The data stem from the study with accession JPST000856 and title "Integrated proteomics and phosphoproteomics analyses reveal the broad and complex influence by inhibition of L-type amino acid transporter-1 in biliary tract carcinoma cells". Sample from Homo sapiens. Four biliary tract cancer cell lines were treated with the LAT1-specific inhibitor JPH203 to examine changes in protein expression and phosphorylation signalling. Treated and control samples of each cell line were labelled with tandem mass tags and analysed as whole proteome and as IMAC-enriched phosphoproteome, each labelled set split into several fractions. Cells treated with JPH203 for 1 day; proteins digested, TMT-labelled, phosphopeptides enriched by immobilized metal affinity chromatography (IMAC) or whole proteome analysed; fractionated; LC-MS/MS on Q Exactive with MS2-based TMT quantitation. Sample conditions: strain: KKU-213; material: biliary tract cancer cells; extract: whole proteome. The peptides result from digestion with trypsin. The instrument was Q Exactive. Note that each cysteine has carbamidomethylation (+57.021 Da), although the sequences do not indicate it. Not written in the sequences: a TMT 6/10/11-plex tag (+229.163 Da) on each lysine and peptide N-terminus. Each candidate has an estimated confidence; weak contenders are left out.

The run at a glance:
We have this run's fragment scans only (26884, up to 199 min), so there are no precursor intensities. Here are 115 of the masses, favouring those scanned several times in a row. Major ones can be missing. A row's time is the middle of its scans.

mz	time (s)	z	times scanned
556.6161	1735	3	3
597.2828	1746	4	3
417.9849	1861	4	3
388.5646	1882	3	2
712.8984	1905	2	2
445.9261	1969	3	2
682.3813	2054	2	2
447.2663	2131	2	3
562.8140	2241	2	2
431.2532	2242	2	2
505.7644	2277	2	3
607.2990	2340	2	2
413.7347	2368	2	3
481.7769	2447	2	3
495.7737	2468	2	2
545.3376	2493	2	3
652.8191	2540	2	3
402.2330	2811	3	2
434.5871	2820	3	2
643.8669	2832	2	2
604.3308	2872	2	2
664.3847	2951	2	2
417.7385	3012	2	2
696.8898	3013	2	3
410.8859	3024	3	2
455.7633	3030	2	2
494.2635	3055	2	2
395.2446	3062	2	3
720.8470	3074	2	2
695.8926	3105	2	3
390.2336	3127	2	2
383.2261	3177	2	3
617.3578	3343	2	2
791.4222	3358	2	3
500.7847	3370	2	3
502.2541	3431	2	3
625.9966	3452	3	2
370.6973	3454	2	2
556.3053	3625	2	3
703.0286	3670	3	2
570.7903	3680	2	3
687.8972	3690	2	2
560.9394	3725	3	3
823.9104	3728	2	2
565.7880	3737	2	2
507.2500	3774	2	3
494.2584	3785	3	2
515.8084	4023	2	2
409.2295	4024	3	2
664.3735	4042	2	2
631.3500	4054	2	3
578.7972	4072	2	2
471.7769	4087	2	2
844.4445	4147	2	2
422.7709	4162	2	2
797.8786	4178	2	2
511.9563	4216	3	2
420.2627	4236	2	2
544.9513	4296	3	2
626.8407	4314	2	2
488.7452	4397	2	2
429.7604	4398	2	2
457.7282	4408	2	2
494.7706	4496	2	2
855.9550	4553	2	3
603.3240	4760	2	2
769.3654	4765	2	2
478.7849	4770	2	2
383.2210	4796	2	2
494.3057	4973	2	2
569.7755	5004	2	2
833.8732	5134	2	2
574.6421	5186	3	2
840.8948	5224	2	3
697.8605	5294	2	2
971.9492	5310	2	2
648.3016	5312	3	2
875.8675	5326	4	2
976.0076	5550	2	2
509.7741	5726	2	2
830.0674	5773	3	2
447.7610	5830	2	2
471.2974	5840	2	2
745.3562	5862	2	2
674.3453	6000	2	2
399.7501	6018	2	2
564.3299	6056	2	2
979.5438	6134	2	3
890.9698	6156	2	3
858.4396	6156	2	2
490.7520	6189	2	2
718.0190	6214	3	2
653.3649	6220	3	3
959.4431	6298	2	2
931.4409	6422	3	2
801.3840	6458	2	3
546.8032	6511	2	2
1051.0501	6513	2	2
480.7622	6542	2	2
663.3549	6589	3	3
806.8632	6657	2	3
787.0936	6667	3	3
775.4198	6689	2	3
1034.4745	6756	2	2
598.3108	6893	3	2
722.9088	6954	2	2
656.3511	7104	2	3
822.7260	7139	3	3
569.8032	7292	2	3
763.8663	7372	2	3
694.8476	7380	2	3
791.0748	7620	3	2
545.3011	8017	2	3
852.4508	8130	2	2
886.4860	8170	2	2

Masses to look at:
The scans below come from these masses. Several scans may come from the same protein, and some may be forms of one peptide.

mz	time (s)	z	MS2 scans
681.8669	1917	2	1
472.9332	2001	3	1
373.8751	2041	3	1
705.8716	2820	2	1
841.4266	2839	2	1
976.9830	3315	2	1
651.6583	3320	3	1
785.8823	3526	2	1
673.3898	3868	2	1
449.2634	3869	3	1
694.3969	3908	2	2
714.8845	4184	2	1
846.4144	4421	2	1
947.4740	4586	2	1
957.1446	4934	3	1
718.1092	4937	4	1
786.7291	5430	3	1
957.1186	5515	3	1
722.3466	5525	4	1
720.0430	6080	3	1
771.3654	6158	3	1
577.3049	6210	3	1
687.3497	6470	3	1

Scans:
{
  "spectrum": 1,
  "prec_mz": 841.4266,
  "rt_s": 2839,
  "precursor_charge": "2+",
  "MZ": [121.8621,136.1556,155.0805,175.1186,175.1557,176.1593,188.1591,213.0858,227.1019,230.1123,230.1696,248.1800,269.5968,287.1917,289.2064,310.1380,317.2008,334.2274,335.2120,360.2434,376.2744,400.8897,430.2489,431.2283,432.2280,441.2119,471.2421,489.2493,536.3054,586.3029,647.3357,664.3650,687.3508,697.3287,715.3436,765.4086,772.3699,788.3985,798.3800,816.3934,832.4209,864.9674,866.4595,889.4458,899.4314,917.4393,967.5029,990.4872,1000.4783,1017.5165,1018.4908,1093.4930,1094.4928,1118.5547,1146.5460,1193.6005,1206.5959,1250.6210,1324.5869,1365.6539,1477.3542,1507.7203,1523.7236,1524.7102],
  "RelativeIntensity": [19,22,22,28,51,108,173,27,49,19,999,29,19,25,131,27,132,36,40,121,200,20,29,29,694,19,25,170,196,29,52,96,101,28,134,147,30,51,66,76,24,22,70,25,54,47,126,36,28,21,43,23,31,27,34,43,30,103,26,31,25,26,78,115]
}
Peptide: SDGPETTTQCK - 0.99
Ion assignments:
ion	m/z
internal-GP	155.0805
internal-PE	227.1019
internal-TQ	230.1123
intact tag	230.1696
a1	289.2064
b1	317.2008
y1	376.2744
b2	432.2280
b3-H2O	471.2421
b3	489.2493
y2	536.3054
b4	586.3029
y3-NH3	647.3357
y3	664.3650
a5	687.3508
b5-H2O	697.3287
b5	715.3436
y4	765.4086
a6	788.3985
b6-H2O	798.3800
b6	816.3934
parent-H2O^2	832.4209
y5	866.4595
a7	889.4458
b7-H2O	899.4314
b7	917.4393
y6	967.5029
a8	990.4872
b8-H2O	1000.4783
b8	1018.4908
a9	1118.5547
b9	1146.5460
y8	1193.6005
y9	1250.6210
y10	1365.6539

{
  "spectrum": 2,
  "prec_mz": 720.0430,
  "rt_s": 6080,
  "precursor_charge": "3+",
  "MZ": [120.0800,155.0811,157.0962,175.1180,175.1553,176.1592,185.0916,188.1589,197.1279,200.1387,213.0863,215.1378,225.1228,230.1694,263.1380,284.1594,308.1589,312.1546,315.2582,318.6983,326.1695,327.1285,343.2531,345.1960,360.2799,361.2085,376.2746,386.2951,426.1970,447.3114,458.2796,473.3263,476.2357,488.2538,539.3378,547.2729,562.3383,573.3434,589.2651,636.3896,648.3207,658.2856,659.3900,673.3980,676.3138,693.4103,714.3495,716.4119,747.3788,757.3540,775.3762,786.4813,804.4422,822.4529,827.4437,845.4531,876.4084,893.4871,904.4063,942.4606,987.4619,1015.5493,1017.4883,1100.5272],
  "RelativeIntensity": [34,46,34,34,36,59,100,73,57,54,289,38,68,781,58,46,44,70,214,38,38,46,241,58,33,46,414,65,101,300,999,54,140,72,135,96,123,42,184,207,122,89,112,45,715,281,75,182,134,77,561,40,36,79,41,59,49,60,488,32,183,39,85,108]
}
Peptide: MDAEVPDVNIEGPDAK - 0.99
Ion assignments:
ion	m/z
intact tag	230.1694
internal-EVP-H2O	308.1589
internal-VPD	312.1546
internal-EVP	326.1695
b1	361.2085
y1	376.2746
internal-PDVN	426.1970
y2	447.3114
b2	476.2357
b3	547.2729
y3	562.3383
a4	648.3207
y4	659.3900
b4	676.3138
y5	716.4119
b5	775.3762
y6-H2O	827.4437
y6	845.4531
b7	987.4619

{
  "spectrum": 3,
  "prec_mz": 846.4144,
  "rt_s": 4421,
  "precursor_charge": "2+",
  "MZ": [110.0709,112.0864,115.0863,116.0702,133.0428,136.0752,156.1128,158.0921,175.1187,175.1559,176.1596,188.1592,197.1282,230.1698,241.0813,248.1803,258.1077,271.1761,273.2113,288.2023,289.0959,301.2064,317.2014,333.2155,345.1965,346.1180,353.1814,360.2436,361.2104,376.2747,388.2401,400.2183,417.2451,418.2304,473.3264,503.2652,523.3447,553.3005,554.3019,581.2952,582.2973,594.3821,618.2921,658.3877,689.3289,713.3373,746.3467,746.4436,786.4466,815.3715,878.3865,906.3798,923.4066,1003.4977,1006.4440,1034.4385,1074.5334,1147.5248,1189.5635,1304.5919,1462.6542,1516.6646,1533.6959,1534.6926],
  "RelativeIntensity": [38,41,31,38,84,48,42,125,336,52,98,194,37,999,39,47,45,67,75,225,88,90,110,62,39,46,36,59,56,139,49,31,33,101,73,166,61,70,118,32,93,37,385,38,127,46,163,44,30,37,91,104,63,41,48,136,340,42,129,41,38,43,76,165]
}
Peptide: SADDAGCQLQELR - 0.99
Ion assignments:
ion	m/z
imm. R-NH3	112.0864
imm. C(cam)	133.0428
y1-NH3	158.0921
y1	175.1187
intact tag	230.1698
internal-QE	258.1077
y2-NH3	271.1761
y2	288.2023
internal-CQ	289.0959
b1	317.2014
internal-GCQ	346.1180
a2	360.2436
b2	388.2401
y3-NH3	400.2183
y3	417.2451
b3	503.2652
b4	618.2921
y5	658.3877
b5	689.3289
b6	746.3467
y6	786.4466
a7	878.3865
b7	906.3798
y8	1003.4977
a8	1006.4440
b8	1034.4385
y9	1074.5334
b9	1147.5248
y10	1189.5635
y11	1304.5919

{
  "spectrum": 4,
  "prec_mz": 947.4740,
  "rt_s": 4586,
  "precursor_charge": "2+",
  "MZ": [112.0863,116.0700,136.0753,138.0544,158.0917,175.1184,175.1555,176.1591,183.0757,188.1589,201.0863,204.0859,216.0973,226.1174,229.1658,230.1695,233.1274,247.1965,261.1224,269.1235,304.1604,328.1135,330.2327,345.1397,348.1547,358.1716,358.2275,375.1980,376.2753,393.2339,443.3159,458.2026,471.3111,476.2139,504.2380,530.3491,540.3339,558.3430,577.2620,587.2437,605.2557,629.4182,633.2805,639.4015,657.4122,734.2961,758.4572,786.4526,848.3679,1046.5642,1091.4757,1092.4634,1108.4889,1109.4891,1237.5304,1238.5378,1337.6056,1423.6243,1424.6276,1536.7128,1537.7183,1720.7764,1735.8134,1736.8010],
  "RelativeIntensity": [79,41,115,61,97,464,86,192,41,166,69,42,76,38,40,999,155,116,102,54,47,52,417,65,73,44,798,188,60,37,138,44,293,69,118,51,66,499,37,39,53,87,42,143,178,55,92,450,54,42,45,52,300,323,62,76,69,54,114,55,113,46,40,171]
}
Peptide: QLSVEPYSQEEAER - 0.99
Ion assignments:
ion	m/z
imm. R-NH3	112.0863
imm. Y	136.0753
y1-NH3	158.0917
y1	175.1184
internal-EA-H2O	183.0757
internal-EA	201.0863
internal-SQ	216.0973
intact tag	230.1695
internal-PY-CO	233.1274
internal-PY	261.1224
y2	304.1604
a1	330.2327
internal-SQE	345.1397
internal-PYS	348.1547
y3-NH3	358.1716
b1	358.2275
y3	375.1980
a2	443.3159
b2	471.3111
internal-PYSQ	476.2139
y4	504.2380
a3	530.3491
b3-H2O	540.3339
b3	558.3430
internal-PYSQE	605.2557
a4	629.4182
y5	633.2805
b4-H2O	639.4015
b4	657.4122
internal-PYSQEE	734.2961
a5	758.4572
b5	786.4526
y7	848.3679
b7	1046.5642
y9	1108.4889
y9+i	1109.4891
y10	1237.5304
y10+i	1238.5378
y12	1423.6243
y13	1536.7128

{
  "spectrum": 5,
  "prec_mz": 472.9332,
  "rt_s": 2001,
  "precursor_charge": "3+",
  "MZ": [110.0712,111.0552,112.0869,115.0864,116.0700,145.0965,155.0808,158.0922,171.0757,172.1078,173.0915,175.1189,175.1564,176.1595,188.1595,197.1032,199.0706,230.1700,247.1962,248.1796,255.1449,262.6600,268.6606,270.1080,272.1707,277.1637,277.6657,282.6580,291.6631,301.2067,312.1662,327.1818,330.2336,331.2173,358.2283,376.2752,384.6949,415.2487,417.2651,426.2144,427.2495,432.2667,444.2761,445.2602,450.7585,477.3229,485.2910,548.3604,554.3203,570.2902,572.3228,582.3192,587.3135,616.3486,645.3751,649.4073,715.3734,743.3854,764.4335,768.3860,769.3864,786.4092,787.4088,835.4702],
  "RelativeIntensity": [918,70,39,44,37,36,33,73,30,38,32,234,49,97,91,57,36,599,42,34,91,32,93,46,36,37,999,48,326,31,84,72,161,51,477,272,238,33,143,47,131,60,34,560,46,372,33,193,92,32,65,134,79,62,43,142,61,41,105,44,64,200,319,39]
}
Peptide: QSHADTATK - 0.99
Ion assignments:
ion	m/z
imm. H	110.0712
internal-TA-CO	145.0965
internal-TA-H2O	155.0808
internal-TA	173.0915
intact tag	230.1700
b3-H2O^2	282.6580
b3^2	291.6631
b4^2	327.1818
a1	330.2336
b1	358.2283
y1	376.2752
b5^2	384.6949
a2	417.2651
b6-H2O^2	426.2144
b2-H2O	427.2495
b2	445.2602
y2	477.3229
y3	548.3604
a3	554.3203
b3	582.3192
y4	649.4073
y5	764.4335
b5	768.3860
y6	835.4702

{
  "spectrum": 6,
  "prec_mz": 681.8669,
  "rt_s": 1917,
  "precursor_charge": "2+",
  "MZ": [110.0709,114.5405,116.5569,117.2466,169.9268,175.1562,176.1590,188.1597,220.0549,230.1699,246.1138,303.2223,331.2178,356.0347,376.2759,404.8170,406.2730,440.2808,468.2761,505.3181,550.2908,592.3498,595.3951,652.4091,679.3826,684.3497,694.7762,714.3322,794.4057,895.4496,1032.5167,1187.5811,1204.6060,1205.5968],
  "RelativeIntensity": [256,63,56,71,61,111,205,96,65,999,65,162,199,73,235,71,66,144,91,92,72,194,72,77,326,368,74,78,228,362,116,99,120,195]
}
Peptide: THTDSSEK - 0.99
Ion assignments:
ion	m/z
imm. H	110.0709
intact tag	230.1699
a1	303.2223
b1	331.2178
y1	376.2759
a2	440.2808
b2	468.2761
y2	505.3181
y3	592.3498
y4	679.3826
b4	684.3497
y5	794.4057
y6	895.4496
y7	1032.5167

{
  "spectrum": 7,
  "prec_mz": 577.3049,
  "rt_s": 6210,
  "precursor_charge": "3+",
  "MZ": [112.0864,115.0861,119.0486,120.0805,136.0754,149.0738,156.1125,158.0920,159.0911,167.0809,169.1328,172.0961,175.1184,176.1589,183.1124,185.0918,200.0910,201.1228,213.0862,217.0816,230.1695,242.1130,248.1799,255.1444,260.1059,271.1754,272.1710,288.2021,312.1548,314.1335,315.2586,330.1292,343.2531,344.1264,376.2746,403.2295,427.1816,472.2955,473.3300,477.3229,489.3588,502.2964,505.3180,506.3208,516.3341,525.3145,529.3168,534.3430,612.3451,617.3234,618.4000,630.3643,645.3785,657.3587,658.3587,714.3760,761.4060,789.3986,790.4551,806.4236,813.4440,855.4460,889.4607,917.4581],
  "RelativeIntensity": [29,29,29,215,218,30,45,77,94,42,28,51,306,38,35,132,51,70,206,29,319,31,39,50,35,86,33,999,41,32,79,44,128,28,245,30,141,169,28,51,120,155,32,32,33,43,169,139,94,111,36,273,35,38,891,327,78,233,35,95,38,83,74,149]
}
Peptide: IEGEMQVPDVDIR - 0.99
Ion assignments:
ion	m/z
imm. R-NH3	112.0864
y1-NH3	158.0920
y1	175.1184
internal-PD-CO	185.0918
internal-PD	213.0862
intact tag	230.1695
internal-MQ	260.1059
y2-NH3	271.1754
y2	288.2021
internal-VPD	312.1548
a1	315.2586
internal-DVD	330.1292
b1	343.2531
y3	403.2295
internal-PDVD	427.1816
b2	472.2955
y4	502.2964
b3	529.3168
y5	617.3234
a4	630.3643
b4	658.3587
y6	714.3760
a5	761.4060
b5	789.3986
y7	813.4440
a6	889.4607
b6	917.4581

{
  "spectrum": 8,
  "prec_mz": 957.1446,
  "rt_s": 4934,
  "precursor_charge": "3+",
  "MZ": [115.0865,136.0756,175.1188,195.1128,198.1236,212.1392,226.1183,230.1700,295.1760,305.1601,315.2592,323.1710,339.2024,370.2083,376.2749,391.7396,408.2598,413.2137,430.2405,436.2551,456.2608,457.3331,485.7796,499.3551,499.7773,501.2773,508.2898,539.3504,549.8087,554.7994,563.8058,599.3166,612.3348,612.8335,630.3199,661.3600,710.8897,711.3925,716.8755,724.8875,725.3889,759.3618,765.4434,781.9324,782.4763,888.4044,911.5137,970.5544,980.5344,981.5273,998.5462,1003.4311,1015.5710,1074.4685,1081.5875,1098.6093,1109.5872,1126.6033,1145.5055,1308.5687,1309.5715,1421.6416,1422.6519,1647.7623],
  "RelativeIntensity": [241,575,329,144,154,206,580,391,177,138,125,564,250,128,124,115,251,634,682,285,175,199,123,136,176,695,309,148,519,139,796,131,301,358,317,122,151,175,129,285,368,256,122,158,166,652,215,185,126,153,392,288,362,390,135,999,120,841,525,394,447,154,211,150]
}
Peptide: IRGPEESQPPQLYAADEEEAPGTR - 0.99
Ion assignments:
ion	m/z
imm. Y	136.0756
y1	175.1188
internal-PP	195.1128
internal-QP-CO	198.1236
internal-QP	226.1183
intact tag	230.1700
a1	315.2592
internal-QPP	323.1710
internal-PQL	339.2024
b5^2	391.7396
y4-NH3	413.2137
y4	430.2405
internal-PPQL	436.2551
b6^2	456.2608
b2	499.3551
b7^2	499.7773
y5	501.2773
b3-NH3	539.3504
b8-H2O^2	554.7994
b8^2	563.8058
internal-PPQLY	599.3166
b9^2	612.3348
b9^2+i	612.8335
y6	630.3199
b11^2	724.8875
b11^2+i	725.3889
y7	759.3618
b5-NH3	765.4434
b5	782.4763
y8	888.4044
b6	911.5137
a7	970.5544
b7-H2O	980.5344
b7-NH3	981.5273
b7	998.5462
y9	1003.4311
y10	1074.4685
a8	1098.6093
b8-NH3	1109.5872
b8	1126.6033
y11	1145.5055
y12	1308.5687
y12+i	1309.5715
y13	1421.6416
y13+i	1422.6519

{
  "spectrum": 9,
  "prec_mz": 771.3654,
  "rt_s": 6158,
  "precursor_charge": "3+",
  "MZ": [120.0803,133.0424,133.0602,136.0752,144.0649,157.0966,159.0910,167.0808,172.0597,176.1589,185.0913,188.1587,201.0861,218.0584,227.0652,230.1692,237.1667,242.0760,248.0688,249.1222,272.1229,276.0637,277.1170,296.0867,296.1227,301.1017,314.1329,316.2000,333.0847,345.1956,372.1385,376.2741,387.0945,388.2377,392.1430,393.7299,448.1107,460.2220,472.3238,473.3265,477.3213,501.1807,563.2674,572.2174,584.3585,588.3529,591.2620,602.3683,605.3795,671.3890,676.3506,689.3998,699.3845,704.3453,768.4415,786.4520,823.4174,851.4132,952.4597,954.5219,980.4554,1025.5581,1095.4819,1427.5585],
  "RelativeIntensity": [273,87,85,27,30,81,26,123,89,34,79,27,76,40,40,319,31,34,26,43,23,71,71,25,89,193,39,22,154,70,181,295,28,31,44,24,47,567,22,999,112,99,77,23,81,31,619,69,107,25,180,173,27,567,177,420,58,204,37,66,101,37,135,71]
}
Peptide: DDMIFEDCGDVPSEPK - 0.99
Ion assignments:
ion	m/z
imm. F	120.0803
imm. C(cam)	133.0424
internal-PS-CO	157.0966
internal-PS-H2O	167.0808
internal-PS	185.0913
internal-CG	218.0584
intact tag	230.1692
y2^2	237.1667
internal-DC-CO	248.0688
internal-FE-CO	249.1222
internal-GDV	272.1229
internal-DC	276.0637
internal-FE	277.1170
internal-PSE-H2O	296.1227
internal-PSE	314.1329
internal-DCG	333.0847
b1	345.1956
y1	376.2741
internal-FED	392.1430
y5^2	393.7299
internal-DCGD	448.1107
b2	460.2220
y2	473.3265
a3	563.2674
y3-H2O	584.3585
b3	591.2620
y3	602.3683
y4-H2O	671.3890
a4	676.3506
y4	689.3998
b4	704.3453
y5-H2O	768.4415
y5	786.4520
a5	823.4174
b5	851.4132
a6	952.4597
b6	980.4554
b7	1095.4819
b10	1427.5585

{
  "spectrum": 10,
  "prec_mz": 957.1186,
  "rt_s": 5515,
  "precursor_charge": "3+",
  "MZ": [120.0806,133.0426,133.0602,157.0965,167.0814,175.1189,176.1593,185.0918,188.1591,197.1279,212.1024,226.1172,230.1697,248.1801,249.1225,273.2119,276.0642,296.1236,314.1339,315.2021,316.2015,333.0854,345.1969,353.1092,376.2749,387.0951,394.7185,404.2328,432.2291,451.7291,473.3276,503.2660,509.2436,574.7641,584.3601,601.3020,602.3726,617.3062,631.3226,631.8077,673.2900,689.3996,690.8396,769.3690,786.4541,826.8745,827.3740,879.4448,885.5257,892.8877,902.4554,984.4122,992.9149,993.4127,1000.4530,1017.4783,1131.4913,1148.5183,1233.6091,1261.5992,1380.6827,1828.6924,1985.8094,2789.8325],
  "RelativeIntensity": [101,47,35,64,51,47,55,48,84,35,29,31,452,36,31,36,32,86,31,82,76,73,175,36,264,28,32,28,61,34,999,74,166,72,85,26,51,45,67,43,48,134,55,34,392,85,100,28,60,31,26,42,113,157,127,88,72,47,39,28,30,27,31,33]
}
Against scan 9, this peptide measures about 557.26 Da heavier. Shared peaks include scan 9's b1, y1, y2, y3, y4 and y5. Moved by the same mass: that scan's b2 to 1017.4783 (b7 here), b3 to 1148.5183 (b8 here), b4 to 1261.5992 (b9 here).
Peptide: DSAQRDDMIFEDCGDVPSEPK - 0.99
Ion assignments:
ion	m/z
imm. F	120.0806
imm. C(cam)	133.0426
internal-PS-CO	157.0965
internal-PS-H2O	167.0814
internal-PS	185.0918
internal-VP	197.1279
intact tag	230.1697
internal-DC	276.0642
internal-PSE-H2O	296.1236
internal-PSE	314.1339
internal-DCG	333.0854
b1	345.1969
y1	376.2749
a2	404.2328
b2	432.2291
b6^2	451.7291
y2	473.3276
b3	503.2660
b7^2	509.2436
b8^2	574.7641
y3-H2O	584.3601
y3	602.3726
b4	631.3226
y4	689.3996
y5	786.4541
b12^2	826.8745
b12^2+i	827.3740
y6	885.5257
b6	902.4554
b15^2	992.9149
b15^2+i	993.4127
b7-NH3	1000.4530
b7	1017.4783
b8-NH3	1131.4913
b8	1148.5183
a9	1233.6091
b9	1261.5992

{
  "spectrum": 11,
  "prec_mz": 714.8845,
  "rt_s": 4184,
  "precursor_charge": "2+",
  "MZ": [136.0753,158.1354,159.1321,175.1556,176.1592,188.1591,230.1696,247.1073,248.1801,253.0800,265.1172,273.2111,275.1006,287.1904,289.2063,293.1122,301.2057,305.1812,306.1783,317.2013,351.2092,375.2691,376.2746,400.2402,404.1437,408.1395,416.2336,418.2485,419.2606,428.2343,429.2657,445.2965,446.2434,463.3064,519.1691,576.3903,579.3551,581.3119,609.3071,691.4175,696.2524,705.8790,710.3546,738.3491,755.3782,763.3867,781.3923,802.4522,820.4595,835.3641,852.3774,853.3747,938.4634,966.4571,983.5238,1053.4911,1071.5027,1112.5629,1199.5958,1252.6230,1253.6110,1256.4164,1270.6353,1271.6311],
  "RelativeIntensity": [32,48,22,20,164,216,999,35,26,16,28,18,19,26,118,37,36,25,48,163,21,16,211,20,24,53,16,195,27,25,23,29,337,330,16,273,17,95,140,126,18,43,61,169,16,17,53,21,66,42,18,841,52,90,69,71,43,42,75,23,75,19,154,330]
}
Peptide: N[Deamidated]TYEDLSK - 0.70; N[Deamidated]YTEDLSK - 0.05; something unlisted - 0.25
Ion assignments (first sequence):
ion	m/z
imm. Y	136.0753
intact tag	230.1696
internal-TY-H2O	247.1073
internal-TY	265.1172
internal-YE-H2O	275.1006
internal-YE	293.1122
a1	317.2013
y1	376.2746
internal-YED	408.1395
a2	418.2485
b2-H2O	428.2343
y2-H2O	445.2965
b2	446.2434
y2	463.3064
y3	576.3903
a3	581.3119
b3	609.3071
y4	691.4175
parent-H2O^2	705.8790
a4	710.3546
b4	738.3491
y5-H2O	802.4522
y5	820.4595
b5-H2O	835.3641
b5	853.3747
a6	938.4634
b6	966.4571
y6	983.5238
b7	1053.4911

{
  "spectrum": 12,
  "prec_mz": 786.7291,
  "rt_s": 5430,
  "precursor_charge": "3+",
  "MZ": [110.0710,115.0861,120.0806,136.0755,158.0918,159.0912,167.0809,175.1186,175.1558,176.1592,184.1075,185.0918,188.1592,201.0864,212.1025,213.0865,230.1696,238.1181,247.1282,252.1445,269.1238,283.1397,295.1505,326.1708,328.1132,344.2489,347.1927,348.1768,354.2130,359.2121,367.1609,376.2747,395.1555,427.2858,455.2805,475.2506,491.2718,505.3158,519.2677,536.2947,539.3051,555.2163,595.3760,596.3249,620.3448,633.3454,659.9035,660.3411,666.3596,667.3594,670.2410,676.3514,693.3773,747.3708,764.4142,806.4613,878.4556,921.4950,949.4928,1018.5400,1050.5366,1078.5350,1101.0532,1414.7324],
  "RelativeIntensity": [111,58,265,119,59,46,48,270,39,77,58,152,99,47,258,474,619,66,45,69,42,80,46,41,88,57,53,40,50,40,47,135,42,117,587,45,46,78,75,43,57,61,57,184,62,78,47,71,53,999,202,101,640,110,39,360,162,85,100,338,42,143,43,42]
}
Peptide: PQPDPNAEFDPDLPGGGLHR - 0.99
Ion assignments:
ion	m/z
imm. H	110.0710
imm. F	120.0806
y1-NH3	158.0918
y1	175.1186
internal-PN-CO	184.1075
internal-PD-CO	185.0918
internal-AE	201.0864
internal-PN	212.1025
internal-PD	213.0865
intact tag	230.1696
internal-PGGG	269.1238
internal-PNA	283.1397
y2-NH3	295.1505
internal-PDL	326.1708
internal-DPD	328.1132
y7^2	347.1927
a2	427.2858
b2	455.2805
internal-PGGGLH	519.2677
y5	539.3051
y6	596.3249
b4	667.3594
y7-NH3	676.3514
y7	693.3773
b5	764.4142
y8	806.4613
b6	878.4556
y9	921.4950
b7	949.4928
y10	1018.5400
a8	1050.5366
b8	1078.5350

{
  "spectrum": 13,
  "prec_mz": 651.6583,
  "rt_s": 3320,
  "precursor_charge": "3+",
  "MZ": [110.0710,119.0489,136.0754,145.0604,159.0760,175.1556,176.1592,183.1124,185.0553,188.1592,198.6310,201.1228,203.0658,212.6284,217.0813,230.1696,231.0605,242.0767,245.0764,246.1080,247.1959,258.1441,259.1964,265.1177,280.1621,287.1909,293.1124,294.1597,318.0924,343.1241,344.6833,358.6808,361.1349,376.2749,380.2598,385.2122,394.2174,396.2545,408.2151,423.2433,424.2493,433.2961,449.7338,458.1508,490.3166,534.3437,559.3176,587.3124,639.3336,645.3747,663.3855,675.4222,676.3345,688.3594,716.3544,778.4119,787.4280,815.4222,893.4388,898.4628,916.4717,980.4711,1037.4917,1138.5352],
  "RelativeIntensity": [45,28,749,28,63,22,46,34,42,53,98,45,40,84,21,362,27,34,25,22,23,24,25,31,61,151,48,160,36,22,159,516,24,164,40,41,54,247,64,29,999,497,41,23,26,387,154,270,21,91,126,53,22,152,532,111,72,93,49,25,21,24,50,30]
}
Peptide: GHYEVTGSDDETGK - 0.99
Ion assignments:
ion	m/z
imm. H	110.0710
imm. Y	136.0754
internal-GS	145.0604
internal-TG	159.0760
internal-VT-H2O	183.1124
internal-SD-H2O	185.0553
internal-VT	201.1228
internal-SD	203.0658
b2^2	212.6284
internal-DE-CO	217.0813
intact tag	230.1696
internal-DD	231.0605
internal-DE	245.0764
internal-TGS	246.1080
internal-VTG	258.1441
a1	259.1964
internal-YE-CO	265.1177
b1	287.1909
internal-YE	293.1124
b3^2	294.1597
internal-SDD	318.0924
b4^2	358.6808
internal-TGSD	361.1349
y1	376.2749
a2	396.2545
b5^2	408.2151
b2	424.2493
y2	433.2961
b6-H2O^2	449.7338
y3	534.3437
a3	559.3176
b3	587.3124
y4-H2O	645.3747
y4	663.3855
a4	688.3594
b4	716.3544
y5	778.4119
a5	787.4280
b5	815.4222
y6	893.4388
b6-H2O	898.4628
b6	916.4717
y7	980.4711
y8	1037.4917
y9	1138.5352

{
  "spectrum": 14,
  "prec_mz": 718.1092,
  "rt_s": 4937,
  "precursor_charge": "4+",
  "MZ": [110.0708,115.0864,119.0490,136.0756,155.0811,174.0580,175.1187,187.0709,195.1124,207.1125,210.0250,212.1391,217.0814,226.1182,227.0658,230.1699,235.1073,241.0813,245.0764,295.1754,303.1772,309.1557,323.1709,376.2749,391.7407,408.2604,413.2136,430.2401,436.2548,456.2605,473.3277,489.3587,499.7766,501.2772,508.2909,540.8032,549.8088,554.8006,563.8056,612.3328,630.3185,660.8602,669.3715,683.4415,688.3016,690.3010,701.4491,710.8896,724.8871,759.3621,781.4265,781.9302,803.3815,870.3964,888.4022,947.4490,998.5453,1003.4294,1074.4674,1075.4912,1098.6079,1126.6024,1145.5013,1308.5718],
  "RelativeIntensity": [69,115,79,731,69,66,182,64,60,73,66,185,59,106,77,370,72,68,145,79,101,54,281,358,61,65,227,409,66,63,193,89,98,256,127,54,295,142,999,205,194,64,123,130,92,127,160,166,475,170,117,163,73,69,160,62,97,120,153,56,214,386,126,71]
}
Same neutral mass as scan 8, at another charge and at about the same time. The peaks in common include that scan's y5, y6, y7, y8, y9, y10, y11 and y12.
Peptide: IRGPEESQPPQLYAADEEEAPGTR - 0.99
Ion assignments:
ion	m/z
imm. Y	136.0756
internal-GP	155.0811
y1	175.1187
internal-AD	187.0709
internal-PP	195.1124
y4-NH3^2	207.1125
internal-ES	217.0814
internal-QP	226.1182
internal-DE-H2O	227.0658
intact tag	230.1699
internal-YA	235.1073
internal-DE	245.0764
internal-QPP	323.1709
b5^2	391.7407
y4-NH3	413.2136
y4	430.2401
internal-PPQL	436.2548
b6^2	456.2605
b7^2	499.7766
y5	501.2772
b8-H2O^2	554.8006
b8^2	563.8056
b9^2	612.3328
y6	630.3185
b10^2	660.8602
b11^2	724.8871
y7	759.3621
b12^2	781.4265
b12^2+i	781.9302
y8-H2O	870.3964
y8	888.4022
b7	998.5453
y9	1003.4294
y10	1074.4674
a8	1098.6079
b8	1126.6024
y11	1145.5013
y12	1308.5718

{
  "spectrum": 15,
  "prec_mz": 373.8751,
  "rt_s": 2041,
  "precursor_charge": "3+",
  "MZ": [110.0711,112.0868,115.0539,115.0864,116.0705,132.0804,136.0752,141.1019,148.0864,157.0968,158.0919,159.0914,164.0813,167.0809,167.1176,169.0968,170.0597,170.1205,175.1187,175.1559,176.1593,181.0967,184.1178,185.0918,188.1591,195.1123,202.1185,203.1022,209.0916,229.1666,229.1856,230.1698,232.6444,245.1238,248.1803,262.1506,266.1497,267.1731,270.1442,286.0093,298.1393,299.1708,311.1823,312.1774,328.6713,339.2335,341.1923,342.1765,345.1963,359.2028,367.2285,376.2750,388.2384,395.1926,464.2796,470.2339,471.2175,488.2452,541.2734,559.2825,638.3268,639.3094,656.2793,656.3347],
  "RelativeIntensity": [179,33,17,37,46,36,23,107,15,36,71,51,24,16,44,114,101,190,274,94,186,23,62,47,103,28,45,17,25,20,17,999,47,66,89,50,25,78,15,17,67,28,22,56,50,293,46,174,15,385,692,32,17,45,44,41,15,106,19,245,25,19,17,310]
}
Peptide: HPPAEPSR - 0.99
Ion assignments:
ion	m/z
imm. H	110.0711
imm. R-NH3	112.0868
internal-PA-CO	141.1019
internal-PS-CO	157.0968
y1-NH3	158.0919
internal-PS-H2O	167.0809
internal-PP-CO	167.1176
internal-PA	169.0968
y1	175.1187
b1^2	184.1178
internal-PS	185.0918
internal-PP	195.1123
intact tag	230.1698
b2^2	232.6444
y2-NH3	245.1238
y2	262.1506
internal-PPA	266.1497
internal-PAE	298.1393
y6^2	328.6713
a1	339.2335
y3-H2O	341.1923
y3-NH3	342.1765
y3	359.2028
b1	367.2285
internal-PPAE	395.1926
b2	464.2796
y4-H2O	470.2339
y4-NH3	471.2175
y4	488.2452
y5-H2O	541.2734
y5	559.2825
y6-H2O	638.3268
y6-NH3	639.3094
y6	656.3347

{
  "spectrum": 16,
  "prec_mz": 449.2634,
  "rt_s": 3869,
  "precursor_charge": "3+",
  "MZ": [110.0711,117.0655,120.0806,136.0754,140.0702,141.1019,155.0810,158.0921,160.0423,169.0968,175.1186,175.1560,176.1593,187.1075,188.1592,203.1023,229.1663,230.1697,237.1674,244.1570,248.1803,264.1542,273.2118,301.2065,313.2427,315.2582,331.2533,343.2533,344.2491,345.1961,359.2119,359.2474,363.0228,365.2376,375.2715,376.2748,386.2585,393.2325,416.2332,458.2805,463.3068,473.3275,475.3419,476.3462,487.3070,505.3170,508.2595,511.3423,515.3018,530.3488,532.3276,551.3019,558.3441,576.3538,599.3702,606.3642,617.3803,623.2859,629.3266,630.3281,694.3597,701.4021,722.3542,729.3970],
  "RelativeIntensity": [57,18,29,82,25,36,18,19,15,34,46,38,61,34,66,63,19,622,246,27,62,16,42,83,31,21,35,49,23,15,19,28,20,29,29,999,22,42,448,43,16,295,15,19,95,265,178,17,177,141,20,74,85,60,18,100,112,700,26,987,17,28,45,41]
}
Peptide: ADVDVSGPK - 0.99
Ion assignments:
ion	m/z
internal-GP	155.0810
internal-VS-H2O	169.0968
internal-VS	187.1075
intact tag	230.1697
y2^2	237.1674
a1	273.2118
b1	301.2065
y1-NH3	359.2474
y1	376.2748
b2	416.2332
y2	473.3275
a3	487.3070
b3	515.3018
y3	530.3488
y4-H2O	599.3702
y4	617.3803
b4	630.3281
a5	701.4021
b5	729.3970

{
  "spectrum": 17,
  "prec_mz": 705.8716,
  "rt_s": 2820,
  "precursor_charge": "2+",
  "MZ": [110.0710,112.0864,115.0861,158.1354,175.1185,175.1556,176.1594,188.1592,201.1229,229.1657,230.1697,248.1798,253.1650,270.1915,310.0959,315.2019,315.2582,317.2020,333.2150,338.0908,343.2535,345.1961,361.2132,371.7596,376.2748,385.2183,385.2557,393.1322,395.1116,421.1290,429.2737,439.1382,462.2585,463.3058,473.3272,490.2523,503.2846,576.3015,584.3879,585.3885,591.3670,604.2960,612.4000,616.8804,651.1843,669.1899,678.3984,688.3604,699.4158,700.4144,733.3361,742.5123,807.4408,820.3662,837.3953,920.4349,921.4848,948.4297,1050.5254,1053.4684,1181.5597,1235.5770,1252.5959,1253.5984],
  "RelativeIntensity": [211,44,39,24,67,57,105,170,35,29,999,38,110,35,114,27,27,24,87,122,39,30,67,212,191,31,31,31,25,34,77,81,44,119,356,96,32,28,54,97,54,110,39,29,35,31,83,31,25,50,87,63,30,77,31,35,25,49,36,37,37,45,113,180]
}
Peptide: MENESQSK - 0.99
Ion assignments:
ion	m/z
intact tag	230.1697
a1	333.2150
b1	361.2132
y1	376.2748
a2	462.2585
y2	463.3058
b2	490.2523
a3	576.3015
y3	591.3670
b3	604.2960
y4	678.3984
b4	733.3361
y5	807.4408
b5	820.3662
a6	920.4349
y6	921.4848
b6	948.4297
y7	1050.5254

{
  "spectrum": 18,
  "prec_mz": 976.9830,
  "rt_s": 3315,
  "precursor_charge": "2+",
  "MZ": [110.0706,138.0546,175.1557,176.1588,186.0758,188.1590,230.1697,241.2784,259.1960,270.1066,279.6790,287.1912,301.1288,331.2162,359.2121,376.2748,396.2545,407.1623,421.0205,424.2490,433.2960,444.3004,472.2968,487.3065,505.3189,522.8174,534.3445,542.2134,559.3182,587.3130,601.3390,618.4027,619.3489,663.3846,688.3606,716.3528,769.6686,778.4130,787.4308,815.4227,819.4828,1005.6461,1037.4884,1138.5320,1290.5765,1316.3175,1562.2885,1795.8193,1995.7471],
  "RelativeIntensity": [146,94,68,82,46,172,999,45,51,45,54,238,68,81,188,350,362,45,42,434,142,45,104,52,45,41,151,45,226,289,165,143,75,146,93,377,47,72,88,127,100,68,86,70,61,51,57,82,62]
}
Same neutral mass as scan 13, in a different charge state and at about the same time. Shared peaks include that scan's b5, y1, y2, y3, y4, y5, y8 and y9.
Peptide: GHYEVTGSDDETGK - 0.99
Ion assignments:
ion	m/z
imm. H	110.0706
intact tag	230.1697
a1	259.1960
b1	287.1912
internal-HY	301.1288
y1	376.2748
a2	396.2545
b2	424.2490
y2	433.2960
y3	534.3445
a3	559.3182
b3	587.3130
y4	663.3846
a4	688.3606
b4	716.3528
y5	778.4130
a5	787.4308
b5	815.4227
y8	1037.4884
y9	1138.5320
b10	1290.5765

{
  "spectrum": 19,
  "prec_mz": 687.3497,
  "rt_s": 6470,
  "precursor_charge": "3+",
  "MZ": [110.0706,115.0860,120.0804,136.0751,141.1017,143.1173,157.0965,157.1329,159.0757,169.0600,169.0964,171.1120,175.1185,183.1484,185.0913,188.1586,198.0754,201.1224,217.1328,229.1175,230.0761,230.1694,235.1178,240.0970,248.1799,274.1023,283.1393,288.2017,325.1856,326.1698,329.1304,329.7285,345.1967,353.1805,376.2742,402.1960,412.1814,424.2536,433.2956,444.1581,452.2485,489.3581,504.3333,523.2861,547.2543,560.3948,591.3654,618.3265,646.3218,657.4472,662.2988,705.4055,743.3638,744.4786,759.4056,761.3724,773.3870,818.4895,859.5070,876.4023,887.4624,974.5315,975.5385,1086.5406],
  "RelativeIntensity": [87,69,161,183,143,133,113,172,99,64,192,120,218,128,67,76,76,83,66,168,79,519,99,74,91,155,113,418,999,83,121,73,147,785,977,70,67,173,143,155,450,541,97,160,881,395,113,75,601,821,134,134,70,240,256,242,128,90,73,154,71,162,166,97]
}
Peptide: N[Deamidated]SDVLQSPLDSAARDEL - 0.99
Ion assignments:
ion	m/z
intact tag	230.1694
b1	345.1967
b3	547.2543
a4	618.3265
b4	646.3218
y7-H2O	743.3638
b5	759.4056
y7	761.3724
y8	876.4023
b6	887.4624
y10	1086.5406

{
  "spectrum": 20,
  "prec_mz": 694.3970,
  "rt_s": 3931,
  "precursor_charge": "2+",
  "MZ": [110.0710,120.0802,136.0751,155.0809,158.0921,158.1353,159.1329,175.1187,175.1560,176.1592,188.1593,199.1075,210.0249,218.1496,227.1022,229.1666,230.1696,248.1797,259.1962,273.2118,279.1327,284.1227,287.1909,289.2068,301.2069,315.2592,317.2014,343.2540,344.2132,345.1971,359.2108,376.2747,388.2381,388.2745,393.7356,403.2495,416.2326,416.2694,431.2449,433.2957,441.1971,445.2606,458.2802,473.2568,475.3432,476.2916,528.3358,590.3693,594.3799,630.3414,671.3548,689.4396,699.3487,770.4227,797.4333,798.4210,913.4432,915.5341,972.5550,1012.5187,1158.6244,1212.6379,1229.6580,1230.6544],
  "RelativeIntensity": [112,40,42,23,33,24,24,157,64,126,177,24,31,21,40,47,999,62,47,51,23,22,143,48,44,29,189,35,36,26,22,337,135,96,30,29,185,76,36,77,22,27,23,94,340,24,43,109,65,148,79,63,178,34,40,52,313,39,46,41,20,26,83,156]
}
Peptide: GEGPEVDVK - 0.99
Ion assignments:
ion	m/z
intact tag	230.1696
a1	259.1962
internal-EGP	284.1227
b1	287.1909
y1	376.2747
a2	388.2381
b2	416.2326
internal-PEVD	441.1971
a3	445.2606
b3	473.2568
y2	475.3432
y3	590.3693
a5	671.3548
y4	689.4396
b5	699.3487
a6	770.4227
b6	798.4210
b7	913.4432
y6	915.5341
y7	972.5550
b8	1012.5187

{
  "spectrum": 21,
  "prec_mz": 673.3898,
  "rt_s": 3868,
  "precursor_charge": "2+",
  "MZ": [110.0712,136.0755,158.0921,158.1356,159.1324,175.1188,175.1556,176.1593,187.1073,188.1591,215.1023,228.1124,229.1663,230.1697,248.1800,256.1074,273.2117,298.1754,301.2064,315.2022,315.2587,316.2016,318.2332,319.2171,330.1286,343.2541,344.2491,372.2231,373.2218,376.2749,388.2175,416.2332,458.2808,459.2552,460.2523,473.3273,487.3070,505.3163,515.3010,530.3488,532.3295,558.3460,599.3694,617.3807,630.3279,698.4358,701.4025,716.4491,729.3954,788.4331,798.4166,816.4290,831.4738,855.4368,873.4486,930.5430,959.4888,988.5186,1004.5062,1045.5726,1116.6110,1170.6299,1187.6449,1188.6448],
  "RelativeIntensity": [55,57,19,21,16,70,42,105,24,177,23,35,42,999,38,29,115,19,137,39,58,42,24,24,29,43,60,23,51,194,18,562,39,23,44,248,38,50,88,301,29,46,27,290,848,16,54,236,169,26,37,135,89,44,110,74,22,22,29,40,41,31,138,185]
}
Same neutral mass as scan 16, at another charge and at about the same time. Recurring here: that scan's b2, b3, b4, b5, y1, y2, y3 and y4.
Peptide: ADVDVSGPK - 0.99
Ion assignments:
ion	m/z
internal-VS	187.1073
internal-DV	215.1023
intact tag	230.1697
a1	273.2117
b1	301.2064
internal-DVD	330.1286
y1	376.2749
b2	416.2332
y2	473.3273
a3	487.3070
b3	515.3010
y3	530.3488
y4-H2O	599.3694
y4	617.3807
b4	630.3279
y5-H2O	698.4358
a5	701.4025
y5	716.4491
b5	729.3954
a6	788.4331
b6-H2O	798.4166
b6	816.4290
y6	831.4738
b7-H2O	855.4368
b7	873.4486
y7	930.5430
y8	1045.5726

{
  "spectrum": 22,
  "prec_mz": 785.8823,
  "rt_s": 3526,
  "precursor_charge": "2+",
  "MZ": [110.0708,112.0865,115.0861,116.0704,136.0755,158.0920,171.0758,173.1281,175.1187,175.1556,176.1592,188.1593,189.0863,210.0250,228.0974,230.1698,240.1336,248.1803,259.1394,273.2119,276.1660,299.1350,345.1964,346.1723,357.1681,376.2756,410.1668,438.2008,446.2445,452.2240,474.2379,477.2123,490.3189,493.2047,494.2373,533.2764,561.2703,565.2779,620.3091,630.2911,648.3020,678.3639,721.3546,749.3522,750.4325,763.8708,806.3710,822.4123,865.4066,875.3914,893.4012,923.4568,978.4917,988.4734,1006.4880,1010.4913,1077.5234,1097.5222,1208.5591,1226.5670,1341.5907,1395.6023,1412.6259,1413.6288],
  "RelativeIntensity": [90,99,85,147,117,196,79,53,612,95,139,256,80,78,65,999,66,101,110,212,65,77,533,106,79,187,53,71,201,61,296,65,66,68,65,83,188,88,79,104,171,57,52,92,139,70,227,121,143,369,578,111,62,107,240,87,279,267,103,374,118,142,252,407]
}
Peptide: DESSTGSLAMSTR - 0.99
Ion assignments:
ion	m/z
imm. R-NH3	112.0865
y1-NH3	158.0920
internal-ST-H2O	171.0758
y1	175.1187
internal-ST	189.0863
intact tag	230.1698
y2-NH3	259.1394
y2	276.1660
b1	345.1964
y3-NH3	346.1723
a2	446.2445
b2	474.2379
y4-NH3	477.2123
y4	494.2373
a3	533.2764
b3	561.2703
y5	565.2779
a4	620.3091
b4-H2O	630.2911
b4	648.3020
y6	678.3639
a5	721.3546
b5	749.3522
b6	806.3710
y8	822.4123
a7	865.4066
b7-H2O	875.3914
b7	893.4012
y9	923.4568
a8	978.4917
b8-H2O	988.4734
b8	1006.4880
y10	1010.4913
b9	1077.5234
y11	1097.5222
b10	1208.5591
y12	1226.5670

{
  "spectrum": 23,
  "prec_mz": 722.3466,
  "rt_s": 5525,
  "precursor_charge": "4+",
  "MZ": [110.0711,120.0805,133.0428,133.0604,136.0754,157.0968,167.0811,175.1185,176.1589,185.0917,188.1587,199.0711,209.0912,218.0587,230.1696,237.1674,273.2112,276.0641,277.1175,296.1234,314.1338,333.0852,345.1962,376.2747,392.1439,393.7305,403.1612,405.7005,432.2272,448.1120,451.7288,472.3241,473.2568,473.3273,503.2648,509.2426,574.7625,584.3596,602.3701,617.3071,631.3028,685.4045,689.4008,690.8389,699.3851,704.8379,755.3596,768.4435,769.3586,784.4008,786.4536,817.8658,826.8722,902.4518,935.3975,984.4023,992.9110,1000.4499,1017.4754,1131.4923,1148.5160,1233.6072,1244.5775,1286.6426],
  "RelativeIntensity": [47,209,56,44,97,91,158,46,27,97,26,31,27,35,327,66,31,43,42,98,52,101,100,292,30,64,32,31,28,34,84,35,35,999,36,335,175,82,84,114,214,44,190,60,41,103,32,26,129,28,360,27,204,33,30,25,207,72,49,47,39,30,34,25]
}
Peptide: DSAQRDDMIFEDCGDVP[Oxidation]SEPK via the M+1 peak - 0.90
Ion assignments:
ion	m/z
imm. F	120.0805
imm. C(cam)	133.0428
internal-CG	218.0587
intact tag	230.1696
y2^2	237.1674
internal-DC	276.0641
internal-FE	277.1175
internal-SEP-H2O	296.1234
internal-SEP	314.1338
internal-DCG	333.0852
b1	345.1962
y1	376.2747
internal-FED	392.1439
b2	432.2272
internal-DCGD	448.1120
b6^2	451.7288
y2	473.3273
b3	503.2648
b7^2	509.2426
b8^2	574.7625
y3-H2O	584.3596
y3	602.3701
y9^2	617.3071
b9^2	631.3028
y4	689.4008
b10^2	704.8379
b11^2	769.3586
b12-H2O^2	817.8658
b12^2	826.8722
b6	902.4518
b14^2	935.3975
b15-NH3^2	984.4023
b15^2	992.9110
b7-NH3	1000.4499
b7	1017.4754
b8-NH3	1131.4923
b8	1148.5160
b9-NH3	1244.5775

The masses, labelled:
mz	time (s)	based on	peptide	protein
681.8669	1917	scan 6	THTDSSEK	ACBD3
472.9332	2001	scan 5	QSHADTATK	EIF4E
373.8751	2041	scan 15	HPPAEPSR	COLGALT1
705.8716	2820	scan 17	MENESQSK	KMT2A
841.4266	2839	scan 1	SDGPETTTQCK	NOL8
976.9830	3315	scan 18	GHYEVTGSDDETGK	AHNAK
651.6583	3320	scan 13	GHYEVTGSDDETGK	AHNAK
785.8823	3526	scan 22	DESSTGSLAMSTR	NOL8
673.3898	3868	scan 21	ADVDVSGPK	AHNAK
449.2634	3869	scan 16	ADVDVSGPK	AHNAK
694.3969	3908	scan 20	GEGPEVDVK	AHNAK
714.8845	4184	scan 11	N[Deamidated]TYEDLSK (uncertain)	-
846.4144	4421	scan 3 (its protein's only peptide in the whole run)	SADDAGCQLQELR	MORC3 (rests on one peptide)
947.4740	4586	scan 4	QLSVEPYSQEEAER	ZNF593
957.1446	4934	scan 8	IRGPEESQPPQLYAADEEEAPGTR	EXOSC6
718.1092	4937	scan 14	IRGPEESQPPQLYAADEEEAPGTR	EXOSC6
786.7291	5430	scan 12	PQPDPNAEFDPDLPGGGLHR	ZNF593
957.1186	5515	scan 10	DSAQRDDMIFEDCGDVPSEPK	ATP1B1
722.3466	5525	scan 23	DSAQRDDMIFEDCGDVP[Oxidation]SEPK via the M+1 peak	ATP1B1
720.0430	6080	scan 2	MDAEVPDVNIEGPDAK	AHNAK
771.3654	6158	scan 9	DDMIFEDCGDVPSEPK	ATP1B1
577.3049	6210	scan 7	IEGEMQVPDVDIR	AHNAK
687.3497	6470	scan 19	N[Deamidated]SDVLQSPLDSAARDEL	COLGALT1

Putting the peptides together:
- Scans 1 and 22: 2 peptides of Nucleolar protein 8 (NOL8, Q76FK4). These scans cover residues 226-238 and 508-518 of its 1167 residues.
- Scans 2, 7, 13, 16, 18, 20 and 21: 5 peptides of Neuroblast differentiation-associated protein AHNAK (AHNAK, Q09666). These scans cover residues 1092-1104, 1397-1405, 1409-1433 and 5834-5847 of its 5890 residues.
- Scans 4 and 12: 2 peptides of Zinc finger protein 593 (ZNF593, O00488). These scans cover residues 43-62 and 91-104 of its 134 residues.
- Scans 9, 10 and 23: 2 peptides of Sodium/potassium-transporting ATPase subunit beta-1 (ATP1B1, P05026). These scans cover residues 114-134 of its 303 residues.
- Scans 15 and 19: 2 peptides of Procollagen galactosyltransferase 1 (COLGALT1, Q8NBJ5). These scans cover residues 319-326 and 606-622 of its 622 residues.